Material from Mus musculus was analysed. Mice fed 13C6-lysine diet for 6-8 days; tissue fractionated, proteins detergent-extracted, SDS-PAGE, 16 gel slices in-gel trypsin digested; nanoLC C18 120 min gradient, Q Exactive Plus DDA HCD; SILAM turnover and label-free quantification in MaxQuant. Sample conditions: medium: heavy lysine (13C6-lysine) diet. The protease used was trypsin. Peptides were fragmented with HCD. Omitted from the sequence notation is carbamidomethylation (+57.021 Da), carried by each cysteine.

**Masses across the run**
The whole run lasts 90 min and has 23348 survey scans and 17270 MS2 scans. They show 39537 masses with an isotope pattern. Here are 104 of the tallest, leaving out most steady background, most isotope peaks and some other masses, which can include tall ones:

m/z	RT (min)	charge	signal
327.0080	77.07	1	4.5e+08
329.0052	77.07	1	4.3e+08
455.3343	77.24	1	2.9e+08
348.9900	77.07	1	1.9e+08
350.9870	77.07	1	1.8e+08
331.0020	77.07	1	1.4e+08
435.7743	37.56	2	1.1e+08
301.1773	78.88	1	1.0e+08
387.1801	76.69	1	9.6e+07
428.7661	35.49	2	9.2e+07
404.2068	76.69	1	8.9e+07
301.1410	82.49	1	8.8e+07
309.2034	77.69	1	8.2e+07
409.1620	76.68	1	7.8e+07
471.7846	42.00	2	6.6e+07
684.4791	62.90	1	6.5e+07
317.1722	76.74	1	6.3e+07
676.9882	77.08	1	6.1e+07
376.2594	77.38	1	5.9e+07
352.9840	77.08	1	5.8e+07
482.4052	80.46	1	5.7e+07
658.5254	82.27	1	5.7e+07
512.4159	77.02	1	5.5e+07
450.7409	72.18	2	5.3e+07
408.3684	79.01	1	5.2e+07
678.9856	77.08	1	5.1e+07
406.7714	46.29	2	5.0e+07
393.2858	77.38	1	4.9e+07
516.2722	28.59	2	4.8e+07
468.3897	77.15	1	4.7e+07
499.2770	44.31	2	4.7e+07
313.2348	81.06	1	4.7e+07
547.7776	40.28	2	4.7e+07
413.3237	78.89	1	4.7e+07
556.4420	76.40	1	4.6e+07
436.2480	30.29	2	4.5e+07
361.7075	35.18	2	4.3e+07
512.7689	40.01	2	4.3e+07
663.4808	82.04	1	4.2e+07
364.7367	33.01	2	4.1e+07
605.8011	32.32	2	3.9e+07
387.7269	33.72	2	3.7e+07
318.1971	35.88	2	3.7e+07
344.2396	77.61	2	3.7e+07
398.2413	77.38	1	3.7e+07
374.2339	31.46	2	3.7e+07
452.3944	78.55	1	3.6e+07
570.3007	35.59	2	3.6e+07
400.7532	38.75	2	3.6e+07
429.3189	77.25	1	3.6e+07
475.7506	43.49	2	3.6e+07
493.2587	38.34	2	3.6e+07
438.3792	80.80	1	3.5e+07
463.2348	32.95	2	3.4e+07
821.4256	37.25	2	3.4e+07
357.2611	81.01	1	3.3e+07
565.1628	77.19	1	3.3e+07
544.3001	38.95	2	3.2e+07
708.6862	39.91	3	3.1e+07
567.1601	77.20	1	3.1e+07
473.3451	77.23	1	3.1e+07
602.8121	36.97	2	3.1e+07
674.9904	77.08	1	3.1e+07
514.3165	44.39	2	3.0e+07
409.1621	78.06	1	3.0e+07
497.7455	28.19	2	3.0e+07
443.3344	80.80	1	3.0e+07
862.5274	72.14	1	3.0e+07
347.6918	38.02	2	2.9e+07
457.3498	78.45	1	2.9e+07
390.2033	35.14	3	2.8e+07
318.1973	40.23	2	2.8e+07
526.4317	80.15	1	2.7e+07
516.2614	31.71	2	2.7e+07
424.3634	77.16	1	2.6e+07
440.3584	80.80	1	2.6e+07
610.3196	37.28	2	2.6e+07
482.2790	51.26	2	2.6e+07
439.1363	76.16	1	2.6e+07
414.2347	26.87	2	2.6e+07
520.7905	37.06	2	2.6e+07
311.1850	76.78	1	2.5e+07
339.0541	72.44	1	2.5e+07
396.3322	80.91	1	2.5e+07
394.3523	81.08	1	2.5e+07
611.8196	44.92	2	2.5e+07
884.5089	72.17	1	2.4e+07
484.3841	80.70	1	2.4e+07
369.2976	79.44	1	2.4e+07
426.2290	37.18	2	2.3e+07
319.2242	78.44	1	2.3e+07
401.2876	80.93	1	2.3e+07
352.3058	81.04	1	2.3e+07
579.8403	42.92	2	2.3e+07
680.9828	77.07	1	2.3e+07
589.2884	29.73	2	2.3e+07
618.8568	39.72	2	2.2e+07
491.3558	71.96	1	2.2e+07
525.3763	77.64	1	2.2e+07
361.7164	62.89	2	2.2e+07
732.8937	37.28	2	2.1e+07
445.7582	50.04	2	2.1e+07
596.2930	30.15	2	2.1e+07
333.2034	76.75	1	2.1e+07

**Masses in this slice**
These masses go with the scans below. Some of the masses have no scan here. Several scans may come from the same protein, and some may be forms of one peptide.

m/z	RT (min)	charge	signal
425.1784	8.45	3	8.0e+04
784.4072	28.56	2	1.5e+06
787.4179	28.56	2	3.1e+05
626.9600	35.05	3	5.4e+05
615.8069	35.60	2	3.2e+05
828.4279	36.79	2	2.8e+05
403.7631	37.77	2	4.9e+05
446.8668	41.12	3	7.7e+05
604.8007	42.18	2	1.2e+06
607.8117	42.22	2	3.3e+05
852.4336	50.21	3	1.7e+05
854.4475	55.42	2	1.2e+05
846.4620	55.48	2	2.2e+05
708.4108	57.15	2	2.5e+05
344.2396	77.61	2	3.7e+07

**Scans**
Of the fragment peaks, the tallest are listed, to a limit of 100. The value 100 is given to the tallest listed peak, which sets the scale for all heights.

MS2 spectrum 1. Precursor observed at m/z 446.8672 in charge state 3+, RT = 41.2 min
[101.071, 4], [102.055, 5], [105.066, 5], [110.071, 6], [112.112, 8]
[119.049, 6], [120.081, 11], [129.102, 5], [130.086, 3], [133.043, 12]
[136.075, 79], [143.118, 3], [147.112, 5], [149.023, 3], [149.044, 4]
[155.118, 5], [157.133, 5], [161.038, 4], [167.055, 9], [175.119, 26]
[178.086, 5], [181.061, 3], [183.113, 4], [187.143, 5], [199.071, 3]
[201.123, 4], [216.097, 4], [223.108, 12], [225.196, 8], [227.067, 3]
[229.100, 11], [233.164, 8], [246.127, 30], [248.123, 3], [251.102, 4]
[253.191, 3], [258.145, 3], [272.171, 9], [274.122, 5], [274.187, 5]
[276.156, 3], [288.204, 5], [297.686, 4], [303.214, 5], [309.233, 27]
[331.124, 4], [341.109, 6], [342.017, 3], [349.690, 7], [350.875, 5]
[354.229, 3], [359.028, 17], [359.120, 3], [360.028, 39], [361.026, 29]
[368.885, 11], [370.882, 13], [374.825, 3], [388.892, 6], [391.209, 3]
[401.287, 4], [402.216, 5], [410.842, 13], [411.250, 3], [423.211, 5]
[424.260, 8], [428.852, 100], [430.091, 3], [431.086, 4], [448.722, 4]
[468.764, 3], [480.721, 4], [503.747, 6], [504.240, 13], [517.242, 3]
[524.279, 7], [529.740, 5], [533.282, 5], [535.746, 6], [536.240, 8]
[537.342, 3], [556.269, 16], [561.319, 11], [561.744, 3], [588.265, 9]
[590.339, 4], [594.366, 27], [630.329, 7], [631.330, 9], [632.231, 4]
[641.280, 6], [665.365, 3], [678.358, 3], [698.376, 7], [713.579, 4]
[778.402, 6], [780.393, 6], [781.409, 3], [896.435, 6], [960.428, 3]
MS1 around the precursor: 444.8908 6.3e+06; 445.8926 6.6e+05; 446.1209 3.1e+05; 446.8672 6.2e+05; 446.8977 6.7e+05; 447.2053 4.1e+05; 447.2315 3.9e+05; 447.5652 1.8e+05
Likeliest peptide: YSQDM(ox)HCLIR
Probability correct: 0.99
Protein: AP2-associated protein kinase 1 (Aak1, Q3UHJ0)
What each peak is: 101.07: Imm-Q | 110.07: Imm-H | 133.04: Imm-C(cam) | 136.08: Imm-Y | 175.12: y(1) | 223.11: a(2) | 251.10: b(2) | 288.20: y(2) | 331.12: int. SQD | 349.69: y(5)^2 | 391.21: y(6)-CH4SO^2 | 401.29: y(3) | 423.21: y(6)^2 | 448.72: y(7)-CH4SO^2 | 480.72: y(7)^2 | 535.75: y(8)-H2O^2 | 536.24: y(8)-NH3^2 | 556.27: y(9)-CH4SO^2 | 561.32: y(4) | 588.27: y(9)^2 | 698.38: y(5) | 781.41: y(6)-CH4SO | 896.44: y(7)-CH4SO | 960.43: y(7)

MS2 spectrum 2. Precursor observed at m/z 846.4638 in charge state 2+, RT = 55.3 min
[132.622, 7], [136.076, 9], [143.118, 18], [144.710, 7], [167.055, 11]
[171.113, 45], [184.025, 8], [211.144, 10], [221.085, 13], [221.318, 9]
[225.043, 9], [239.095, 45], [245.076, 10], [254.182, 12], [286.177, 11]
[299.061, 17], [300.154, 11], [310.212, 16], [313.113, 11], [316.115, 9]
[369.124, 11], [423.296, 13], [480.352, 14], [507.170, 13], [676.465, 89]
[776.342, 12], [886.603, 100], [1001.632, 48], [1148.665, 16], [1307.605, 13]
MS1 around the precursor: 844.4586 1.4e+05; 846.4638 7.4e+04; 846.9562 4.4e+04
Likeliest peptide: VAEDEFDPIPVLITK(+6)
Probability correct: 0.99
Protein: AP2-associated protein kinase 1 (Aak1, Q3UHJ0)
What each peak is: 143.12: a(2) | 171.11: b(2) | 211.14: int. PI | 245.08: int. ED | 254.18: y(2) | 300.15: b(3) | 310.21: int. IPV | 316.12: int. AED | 423.30: int. IPVL | 480.35: y(4) | 507.17: int. DEFD | 676.47: y(6) | 886.60: y(8) | 1001.63: y(9)

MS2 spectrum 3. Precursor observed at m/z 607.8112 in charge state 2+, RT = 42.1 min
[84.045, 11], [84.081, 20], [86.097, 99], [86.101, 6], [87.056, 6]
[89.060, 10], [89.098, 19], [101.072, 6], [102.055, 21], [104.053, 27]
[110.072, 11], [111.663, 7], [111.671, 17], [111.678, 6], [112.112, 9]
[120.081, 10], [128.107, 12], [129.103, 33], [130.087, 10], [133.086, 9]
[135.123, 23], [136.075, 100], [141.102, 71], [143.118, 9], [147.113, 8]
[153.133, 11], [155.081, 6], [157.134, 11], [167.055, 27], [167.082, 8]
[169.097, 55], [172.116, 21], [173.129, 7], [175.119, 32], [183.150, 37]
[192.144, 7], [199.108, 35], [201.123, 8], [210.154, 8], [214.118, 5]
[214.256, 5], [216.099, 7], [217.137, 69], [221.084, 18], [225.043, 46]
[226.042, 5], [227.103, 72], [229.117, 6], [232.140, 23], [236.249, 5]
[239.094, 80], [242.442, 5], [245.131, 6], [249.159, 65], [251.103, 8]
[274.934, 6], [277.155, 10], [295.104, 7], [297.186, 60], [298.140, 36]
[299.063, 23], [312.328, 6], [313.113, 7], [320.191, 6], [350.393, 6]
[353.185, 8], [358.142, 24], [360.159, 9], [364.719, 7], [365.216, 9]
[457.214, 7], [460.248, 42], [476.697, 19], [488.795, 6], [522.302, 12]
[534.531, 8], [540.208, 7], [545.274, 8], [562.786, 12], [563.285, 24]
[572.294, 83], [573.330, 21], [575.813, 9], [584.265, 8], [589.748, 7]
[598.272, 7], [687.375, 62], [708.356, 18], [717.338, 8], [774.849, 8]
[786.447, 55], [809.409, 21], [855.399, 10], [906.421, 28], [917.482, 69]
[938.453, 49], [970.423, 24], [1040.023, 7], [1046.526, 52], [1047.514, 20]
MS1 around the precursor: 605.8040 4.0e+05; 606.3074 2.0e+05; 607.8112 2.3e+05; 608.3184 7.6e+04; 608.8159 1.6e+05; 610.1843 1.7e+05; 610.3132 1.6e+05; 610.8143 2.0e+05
Likeliest peptide: APEMVNLYSGK(+6)
Probability correct: 0.99
Protein: AP2-associated protein kinase 1 (Aak1, Q3UHJ0)
What each peak is: 84.05: Imm-E-H2O | 86.10: Imm-L/I | 87.06: Imm-N | 102.06: Imm-E | 104.05: Imm-M | 135.12: y(1)-H2O | 136.08: Imm-Y | 141.10: a(2) | 153.13: y(1) | 169.10: b(2) | 192.14: y(2)-H2O | 210.15: y(2) | 297.19: y(3) | 298.14: b(3) | 358.14: int. PEM | 360.16: int. EMV | 457.21: int. PEMV | 460.25: y(4) | 563.29: y(10)-H2O^2 | 572.29: y(10)^2 | 573.33: y(5) | 687.38: y(6) | 786.45: y(7) | 917.48: y(8) | 1046.53: y(9)

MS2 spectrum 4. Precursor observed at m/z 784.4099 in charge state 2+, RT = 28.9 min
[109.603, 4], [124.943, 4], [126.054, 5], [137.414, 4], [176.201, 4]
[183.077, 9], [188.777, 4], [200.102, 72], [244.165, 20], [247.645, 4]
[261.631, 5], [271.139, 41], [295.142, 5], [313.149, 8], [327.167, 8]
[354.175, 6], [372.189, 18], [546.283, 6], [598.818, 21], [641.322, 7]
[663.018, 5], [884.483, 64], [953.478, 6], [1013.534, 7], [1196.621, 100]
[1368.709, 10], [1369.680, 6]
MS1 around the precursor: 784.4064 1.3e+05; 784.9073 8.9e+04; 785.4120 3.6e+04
Likeliest peptide: AQATPSQPLQSSQPK
Probability correct: 0.90
Protein: AP2-associated protein kinase 1 (Aak1, Q3UHJ0)
What each peak is: 183.08: b(2)-NH3 | 200.10: b(2) | 244.17: y(2) | 271.14: b(3) | 313.15: int. PSQ | 354.18: b(4)-H2O | 372.19: b(4) | 546.28: y(5) | 598.82: y(11)^2 | 641.32: int. PLQSSQ | 884.48: y(8) | 1196.62: y(11) | 1368.71: y(13)

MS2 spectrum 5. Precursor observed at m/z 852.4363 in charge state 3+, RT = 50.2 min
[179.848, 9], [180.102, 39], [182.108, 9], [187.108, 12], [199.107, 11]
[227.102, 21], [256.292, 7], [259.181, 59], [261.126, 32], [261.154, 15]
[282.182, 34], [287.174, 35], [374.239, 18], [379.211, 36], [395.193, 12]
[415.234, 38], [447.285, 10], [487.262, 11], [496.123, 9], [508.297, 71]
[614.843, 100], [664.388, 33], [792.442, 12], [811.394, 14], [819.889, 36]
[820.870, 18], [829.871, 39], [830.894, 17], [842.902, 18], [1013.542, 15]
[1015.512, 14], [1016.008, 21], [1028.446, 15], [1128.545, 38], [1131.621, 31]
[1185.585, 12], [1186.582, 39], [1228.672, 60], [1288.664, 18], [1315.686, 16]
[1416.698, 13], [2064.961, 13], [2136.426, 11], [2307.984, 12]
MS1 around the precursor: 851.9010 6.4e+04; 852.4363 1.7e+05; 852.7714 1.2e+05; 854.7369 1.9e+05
Likeliest peptide: VSLPEPDSIACASPPELQGVPVHR
Probability correct: 0.90
Protein: Immunoglobulin superfamily containing leucine-rich repeat protein 2 (Islr2, Q5RKR3)
What each peak is: 187.11: b(2) | 282.18: b(3)-H2O | 508.30: y(4) | 614.84: y(11)^2 | 664.39: y(6) | 792.44: y(7) | 1015.51: y(19)^2 | 1016.01: y(19)^2+i | 1128.55: y(21)^2 | 1131.62: y(10) | 1228.67: y(11) | 1315.69: y(12)

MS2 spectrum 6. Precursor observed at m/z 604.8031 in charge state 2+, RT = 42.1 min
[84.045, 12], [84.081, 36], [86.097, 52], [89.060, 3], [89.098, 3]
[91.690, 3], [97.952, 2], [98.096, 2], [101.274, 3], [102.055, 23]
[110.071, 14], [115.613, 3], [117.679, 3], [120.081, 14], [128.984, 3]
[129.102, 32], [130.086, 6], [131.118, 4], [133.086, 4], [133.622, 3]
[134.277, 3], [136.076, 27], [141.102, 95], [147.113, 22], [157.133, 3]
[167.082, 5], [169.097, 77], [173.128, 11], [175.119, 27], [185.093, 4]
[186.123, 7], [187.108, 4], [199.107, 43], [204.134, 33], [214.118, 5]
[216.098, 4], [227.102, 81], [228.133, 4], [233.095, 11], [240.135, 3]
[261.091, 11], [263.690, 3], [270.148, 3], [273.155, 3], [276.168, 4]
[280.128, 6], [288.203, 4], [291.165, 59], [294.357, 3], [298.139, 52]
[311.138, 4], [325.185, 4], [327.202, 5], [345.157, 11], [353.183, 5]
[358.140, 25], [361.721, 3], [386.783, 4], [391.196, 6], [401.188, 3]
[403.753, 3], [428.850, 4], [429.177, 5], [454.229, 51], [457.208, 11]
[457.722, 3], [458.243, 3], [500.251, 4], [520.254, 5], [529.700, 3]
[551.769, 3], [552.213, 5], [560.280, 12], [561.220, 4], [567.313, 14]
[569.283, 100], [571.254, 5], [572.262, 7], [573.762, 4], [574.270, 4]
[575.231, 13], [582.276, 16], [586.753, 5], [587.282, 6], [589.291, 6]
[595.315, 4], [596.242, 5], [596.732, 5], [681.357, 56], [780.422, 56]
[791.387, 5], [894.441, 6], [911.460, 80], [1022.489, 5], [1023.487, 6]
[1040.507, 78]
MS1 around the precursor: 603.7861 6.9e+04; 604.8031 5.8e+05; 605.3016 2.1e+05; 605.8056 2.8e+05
Compared with scan 3, this peptide measures about 6.02 Da lighter. Shared peaks include scan 3's b(2) and b(3). Shifted by that mass: scan 3's y(1) to 147.11, y(2) to 204.13, y(3) to 291.17, y(4) to 454.23, y(5) to 567.31.
Likeliest peptide: APEMVNLYSGK
Probability correct: 0.99
Protein: AP2-associated protein kinase 1 (Aak1, Q3UHJ0)
What each peak is: 84.05: Imm-E-H2O | 84.08: Imm-K-NH3 | 86.10: Imm-L/I | 102.06: Imm-E | 129.10: y(1)-H2O | 130.09: y(1)-NH3 | 136.08: Imm-Y | 141.10: a(2) | 147.11: y(1) | 169.10: b(2) | 186.12: y(2)-H2O | 187.11: y(2)-NH3 | 199.11: int. PE-CO | 204.13: y(2) | 214.12: int. VN | 227.10: int. PE | 228.13: int. NL | 233.10: int. EM-CO | 261.09: int. EM | 273.16: y(3)-H2O | 280.13: b(3)-H2O | 291.17: y(3) | 298.14: b(3) | 327.20: int. VNL | 345.16: int. MVN | 358.14: int. PEM | 391.20: int. NLY | 401.19: a(4) | 429.18: b(4) | 454.23: y(4) | 457.21: int. PEMV | 458.24: int. MVNL | 560.28: y(10)-H2O^2 | 567.31: y(5) | 569.28: y(10)^2 | 571.25: int. PEMVN | 681.36: y(6) | 780.42: y(7) | 894.44: y(8)-NH3 | 911.46: y(8) | 1022.49: y(9)-H2O | 1023.49: y(9)-NH3 | 1040.51: y(9)

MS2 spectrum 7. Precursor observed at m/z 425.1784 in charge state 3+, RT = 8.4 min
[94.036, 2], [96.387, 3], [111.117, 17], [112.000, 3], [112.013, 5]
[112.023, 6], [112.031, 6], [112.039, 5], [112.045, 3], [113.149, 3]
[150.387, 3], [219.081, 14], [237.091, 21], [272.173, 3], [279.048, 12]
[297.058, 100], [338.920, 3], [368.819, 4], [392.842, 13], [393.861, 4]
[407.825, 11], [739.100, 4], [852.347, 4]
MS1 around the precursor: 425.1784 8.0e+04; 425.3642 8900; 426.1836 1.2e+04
Likeliest peptide: none found

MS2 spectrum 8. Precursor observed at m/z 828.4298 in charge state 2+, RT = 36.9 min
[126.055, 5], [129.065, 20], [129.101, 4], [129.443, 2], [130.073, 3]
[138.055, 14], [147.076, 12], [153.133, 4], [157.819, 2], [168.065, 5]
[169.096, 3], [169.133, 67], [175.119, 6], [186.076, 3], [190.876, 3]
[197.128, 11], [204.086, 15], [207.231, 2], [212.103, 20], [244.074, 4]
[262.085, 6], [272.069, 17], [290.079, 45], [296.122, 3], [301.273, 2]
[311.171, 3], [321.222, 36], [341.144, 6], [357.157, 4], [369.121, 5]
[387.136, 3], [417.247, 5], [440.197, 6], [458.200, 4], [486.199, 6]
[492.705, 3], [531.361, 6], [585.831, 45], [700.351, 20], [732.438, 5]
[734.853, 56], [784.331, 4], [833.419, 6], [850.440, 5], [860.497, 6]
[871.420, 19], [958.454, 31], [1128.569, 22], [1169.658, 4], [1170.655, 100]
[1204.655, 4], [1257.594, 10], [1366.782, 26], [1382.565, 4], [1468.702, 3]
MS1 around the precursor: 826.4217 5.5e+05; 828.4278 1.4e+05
Likeliest peptide: ECPVPNVQNSPIPAK(+6)
Probability correct: 0.99
Protein: AP2-associated protein kinase 1 (Aak1, Q3UHJ0)
What each peak is: 153.13: y(1) | 169.10: int. PA | 169.13: int. PV-CO | 197.13: int. PV | 212.10: int. PN | 262.09: a(2) | 272.07: b(2)-H2O | 290.08: b(2) | 311.17: int. VPN | 321.22: y(3) | 357.16: int. CPV | 369.12: b(3)-H2O | 387.14: b(3) | 486.20: b(4) | 531.36: y(5) | 585.83: y(11)^2 | 732.44: y(7) | 860.50: y(8) | 1170.66: y(11) | 1366.78: y(13)

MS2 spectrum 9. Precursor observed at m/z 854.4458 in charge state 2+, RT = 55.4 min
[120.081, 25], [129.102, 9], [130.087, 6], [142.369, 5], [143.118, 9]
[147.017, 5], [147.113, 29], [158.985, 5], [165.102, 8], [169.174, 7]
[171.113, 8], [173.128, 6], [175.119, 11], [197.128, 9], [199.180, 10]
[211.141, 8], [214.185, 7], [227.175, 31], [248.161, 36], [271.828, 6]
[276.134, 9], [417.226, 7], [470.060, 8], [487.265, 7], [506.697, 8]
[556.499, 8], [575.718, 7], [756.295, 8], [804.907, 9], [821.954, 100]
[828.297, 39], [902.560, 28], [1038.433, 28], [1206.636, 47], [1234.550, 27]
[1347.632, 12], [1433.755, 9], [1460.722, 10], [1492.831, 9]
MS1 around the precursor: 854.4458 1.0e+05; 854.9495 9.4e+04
Likeliest peptide: VAEDEFDPIPVLITK + a sodium ion in place of a proton (+21.982 Da) (site open)
Probability correct: 0.90
Protein: AP2-associated protein kinase 1 (Aak1, Q3UHJ0)
What each peak is: 120.08: Imm-F | 129.10: y(1)-H2O | 130.09: y(1)-NH3 | 143.12: a(2) | 147.11: y(1) | 171.11: b(2) | 248.16: y(2) | 804.91: y(14)^2 | 828.30: b(7) | 1038.43: b(9) | 1234.55: b(11) | 1347.63: b(12) | 1460.72: b(13)

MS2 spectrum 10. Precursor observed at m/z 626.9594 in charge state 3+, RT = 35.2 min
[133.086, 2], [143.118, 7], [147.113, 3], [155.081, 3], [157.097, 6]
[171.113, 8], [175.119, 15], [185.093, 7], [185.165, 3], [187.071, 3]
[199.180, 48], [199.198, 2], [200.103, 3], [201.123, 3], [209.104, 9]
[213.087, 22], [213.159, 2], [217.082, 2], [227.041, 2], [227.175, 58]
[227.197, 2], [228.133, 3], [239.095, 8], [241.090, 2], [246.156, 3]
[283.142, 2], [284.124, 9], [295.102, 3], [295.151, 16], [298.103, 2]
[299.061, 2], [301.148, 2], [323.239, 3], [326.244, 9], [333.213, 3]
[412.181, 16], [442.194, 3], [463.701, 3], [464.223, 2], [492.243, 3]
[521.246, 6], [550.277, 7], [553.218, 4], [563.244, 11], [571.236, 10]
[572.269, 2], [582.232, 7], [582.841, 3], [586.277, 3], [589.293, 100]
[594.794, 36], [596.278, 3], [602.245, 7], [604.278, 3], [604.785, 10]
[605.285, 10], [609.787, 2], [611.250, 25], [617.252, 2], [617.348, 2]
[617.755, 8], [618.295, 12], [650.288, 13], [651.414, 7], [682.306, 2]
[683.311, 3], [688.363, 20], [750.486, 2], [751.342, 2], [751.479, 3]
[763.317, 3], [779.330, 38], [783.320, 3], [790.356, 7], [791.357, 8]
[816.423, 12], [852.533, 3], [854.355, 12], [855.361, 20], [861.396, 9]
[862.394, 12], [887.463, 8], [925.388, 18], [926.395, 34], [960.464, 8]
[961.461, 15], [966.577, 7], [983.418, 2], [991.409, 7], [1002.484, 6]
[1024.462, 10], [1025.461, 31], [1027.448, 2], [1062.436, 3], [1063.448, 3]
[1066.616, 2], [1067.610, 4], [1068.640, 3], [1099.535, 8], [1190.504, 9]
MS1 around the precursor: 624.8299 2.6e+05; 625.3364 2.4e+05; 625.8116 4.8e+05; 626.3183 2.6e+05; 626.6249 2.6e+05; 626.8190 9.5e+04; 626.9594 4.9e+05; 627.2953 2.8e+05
Likeliest peptide: HAPGTGEEPDAQVPTSER via the M+1 peak
Probability correct: 0.99
Protein: Immunoglobulin superfamily containing leucine-rich repeat protein 2 (Islr2, Q5RKR3)
What each peak is: 175.12: y(1) | 209.10: b(2) | 284.12: int. PDA | 295.15: y(5)^2 | 412.18: int. PDAQ | 442.19: int. PGTGE | 464.22: b(5) | 492.24: y(4) | 521.25: b(6) | 550.28: y(10)^2 | 571.24: int. PGTGEE | 572.27: y(5)-NH3 | 589.29: y(5) | 650.29: b(7) | 688.36: y(6) | 779.33: b(8) | 816.42: y(7) | 862.39: y(17)-NH3^2 | 887.46: y(8) | 991.41: b(10) | 1002.48: y(9) | 1062.44: b(11) | 1063.45: b(11)+i | 1099.54: y(10) | 1190.50: b(12)

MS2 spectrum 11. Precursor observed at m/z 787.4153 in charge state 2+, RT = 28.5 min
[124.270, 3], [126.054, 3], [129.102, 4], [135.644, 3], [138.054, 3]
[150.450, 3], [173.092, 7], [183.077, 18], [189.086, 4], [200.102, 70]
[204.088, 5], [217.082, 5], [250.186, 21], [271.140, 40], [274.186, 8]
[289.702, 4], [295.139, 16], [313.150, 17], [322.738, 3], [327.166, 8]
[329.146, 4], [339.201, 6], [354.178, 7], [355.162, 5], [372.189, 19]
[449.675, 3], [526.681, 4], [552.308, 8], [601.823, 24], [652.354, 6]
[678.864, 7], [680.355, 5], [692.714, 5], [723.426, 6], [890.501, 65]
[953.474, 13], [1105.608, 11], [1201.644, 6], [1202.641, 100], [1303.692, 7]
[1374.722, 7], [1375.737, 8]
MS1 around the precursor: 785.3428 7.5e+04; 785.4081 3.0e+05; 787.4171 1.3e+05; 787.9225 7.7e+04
Compared with scan 4, the neutral mass is about 6.01 Da heavier. Shared peaks include that scan's b(2), b(3) and b(4). Shifted by that mass, divided by the ion's charge: scan 4's y(8) to 890.50, y(11) to 1202.64, y(11)^2 to 601.82, y(13) to 1374.72.
Likeliest peptide: AQATPSQPLQSSQPK(+6)
Probability correct: 0.99
Protein: AP2-associated protein kinase 1 (Aak1, Q3UHJ0)
What each peak is: 173.09: int. AT | 183.08: b(2)-NH3 | 200.10: b(2) | 250.19: y(2) | 271.14: b(3) | 295.14: int. PSQ-H2O | 313.15: int. PSQ | 339.20: int. QPL | 354.18: b(4)-H2O | 355.16: b(4)-NH3 | 372.19: b(4) | 552.31: y(5) | 601.82: y(11)^2 | 652.35: y(12)^2 | 678.86: y(13)-H2O^2 | 680.36: y(6) | 890.50: y(8) | 1105.61: y(10) | 1202.64: y(11) | 1303.69: y(12) | 1374.72: y(13) | 1375.74: y(13)+i

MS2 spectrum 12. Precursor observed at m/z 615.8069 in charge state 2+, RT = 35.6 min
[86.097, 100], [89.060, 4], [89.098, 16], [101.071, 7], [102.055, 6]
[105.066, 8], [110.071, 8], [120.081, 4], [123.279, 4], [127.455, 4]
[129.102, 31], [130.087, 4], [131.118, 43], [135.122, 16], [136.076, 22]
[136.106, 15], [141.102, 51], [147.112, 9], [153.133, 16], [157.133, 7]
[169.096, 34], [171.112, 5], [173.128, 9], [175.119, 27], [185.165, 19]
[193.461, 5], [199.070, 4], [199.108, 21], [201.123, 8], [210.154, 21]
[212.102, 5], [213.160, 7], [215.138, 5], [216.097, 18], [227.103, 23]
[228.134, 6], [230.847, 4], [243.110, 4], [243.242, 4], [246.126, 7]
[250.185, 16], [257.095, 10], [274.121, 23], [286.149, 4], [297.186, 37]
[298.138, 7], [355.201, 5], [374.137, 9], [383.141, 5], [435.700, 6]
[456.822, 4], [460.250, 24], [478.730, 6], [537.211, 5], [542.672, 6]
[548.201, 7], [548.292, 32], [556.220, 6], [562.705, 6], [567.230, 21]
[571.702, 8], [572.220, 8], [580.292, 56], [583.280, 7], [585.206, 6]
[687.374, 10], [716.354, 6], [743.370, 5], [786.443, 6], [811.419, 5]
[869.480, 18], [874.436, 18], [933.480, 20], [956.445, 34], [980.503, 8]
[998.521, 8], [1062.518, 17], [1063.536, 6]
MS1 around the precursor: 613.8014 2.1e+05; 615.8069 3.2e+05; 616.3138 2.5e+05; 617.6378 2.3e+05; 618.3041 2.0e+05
Compared with scan 3, this peptide measures about 15.99 Da heavier. Recurring here: that scan's b(2), b(3), y(1), y(2), y(3), y(4), y(6) and y(7). Moved by the same mass, divided by the ion's charge: that scan's y(8) to 933.48, y(9) to 1062.52, y(10)^2 to 580.29.
Likeliest peptide: APEM(ox)VNLYSGK(+6)
Probability correct: 0.99
Protein: AP2-associated protein kinase 1 (Aak1, Q3UHJ0)
What each peak is: 86.10: Imm-L/I | 102.06: Imm-E | 135.12: y(1)-H2O | 136.08: Imm-Y | 136.11: y(1)-NH3 | 141.10: a(2) | 153.13: y(1) | 169.10: b(2) | 210.15: y(2) | 297.19: y(3) | 298.14: b(3) | 374.14: int. PEM(ox) | 460.25: y(4) | 548.29: y(10)-CH4SO^2 | 580.29: y(10)^2 | 687.37: y(6) | 786.44: y(7) | 869.48: y(8)-CH4SO | 933.48: y(8) | 998.52: y(9)-CH4SO | 1062.52: y(9)

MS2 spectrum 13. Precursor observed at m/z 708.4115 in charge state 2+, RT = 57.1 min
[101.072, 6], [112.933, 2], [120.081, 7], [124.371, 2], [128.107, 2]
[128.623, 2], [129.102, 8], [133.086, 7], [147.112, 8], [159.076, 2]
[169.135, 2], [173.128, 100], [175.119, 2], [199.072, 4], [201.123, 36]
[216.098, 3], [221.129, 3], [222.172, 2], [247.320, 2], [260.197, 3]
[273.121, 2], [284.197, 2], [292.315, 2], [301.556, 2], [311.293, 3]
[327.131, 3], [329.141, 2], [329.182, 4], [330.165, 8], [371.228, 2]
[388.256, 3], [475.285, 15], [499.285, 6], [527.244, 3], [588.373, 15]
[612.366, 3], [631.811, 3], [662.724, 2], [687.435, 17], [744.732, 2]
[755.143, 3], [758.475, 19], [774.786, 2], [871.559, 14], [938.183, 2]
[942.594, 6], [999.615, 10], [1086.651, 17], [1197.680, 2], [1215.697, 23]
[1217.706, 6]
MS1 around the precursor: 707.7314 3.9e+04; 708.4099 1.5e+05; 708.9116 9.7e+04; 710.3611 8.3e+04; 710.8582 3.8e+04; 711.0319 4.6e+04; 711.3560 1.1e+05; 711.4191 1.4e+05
Likeliest peptide: TVESGALAVLSQLK
Probability correct: 0.99
Protein: Immunoglobulin superfamily containing leucine-rich repeat protein 2 (Islr2, Q5RKR3)
What each peak is: 101.07: Imm-Q | 129.10: y(1)-H2O | 147.11: y(1) | 173.13: a(2) | 201.12: b(2) | 216.10: int. SQ | 260.20: y(2) | 284.20: int. LAV | 329.18: int. LSQ | 330.17: b(3) | 371.23: y(3)-NH3 | 388.26: y(3) | 475.29: y(4) | 527.24: b(6)-H2O | 588.37: y(5) | 687.44: y(6) | 758.48: y(7) | 871.56: y(8) | 942.59: y(9) | 999.62: y(10) | 1086.65: y(11) | 1197.68: y(12)-H2O | 1215.70: y(12)

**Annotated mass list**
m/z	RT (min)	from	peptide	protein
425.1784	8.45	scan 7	unknown	-
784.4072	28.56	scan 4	AQATPSQPLQSSQPK	Aak1
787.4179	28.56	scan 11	AQATPSQPLQSSQPK(+6)	Aak1
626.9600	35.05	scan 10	HAPGTGEEPDAQVPTSER via the M+1 peak	Islr2
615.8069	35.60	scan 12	APEM(ox)VNLYSGK(+6)	Aak1
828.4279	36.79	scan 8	ECPVPNVQNSPIPAK(+6)	Aak1
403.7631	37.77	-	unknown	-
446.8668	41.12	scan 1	YSQDM(ox)HCLIR	Aak1
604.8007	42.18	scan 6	APEMVNLYSGK	Aak1
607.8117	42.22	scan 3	APEMVNLYSGK(+6)	Aak1
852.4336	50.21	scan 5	VSLPEPDSIACASPPELQGVPVHR	Islr2
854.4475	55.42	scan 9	VAEDEFDPIPVLITK + a sodium ion in place of a proton (+21.982 Da) (site open)	Aak1
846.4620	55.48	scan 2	VAEDEFDPIPVLITK(+6)	Aak1
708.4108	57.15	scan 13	TVESGALAVLSQLK	Islr2
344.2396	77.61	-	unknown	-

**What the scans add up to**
- Scans 1, 2, 3, 4, 6, 8, 9, 11 and 12: 5 peptides of AP2-associated protein kinase 1 (Aak1, Q3UHJ0). These scans cover residues 227-237, 282-291, 318-332, 420-434 and 911-925 of its 959 residues.
- Scans 5, 10 and 13: 3 peptides of Immunoglobulin superfamily containing leucine-rich repeat protein 2 (Islr2, Q5RKR3). These scans cover residues 89-102, 201-224 and 381-398 of its 745 residues.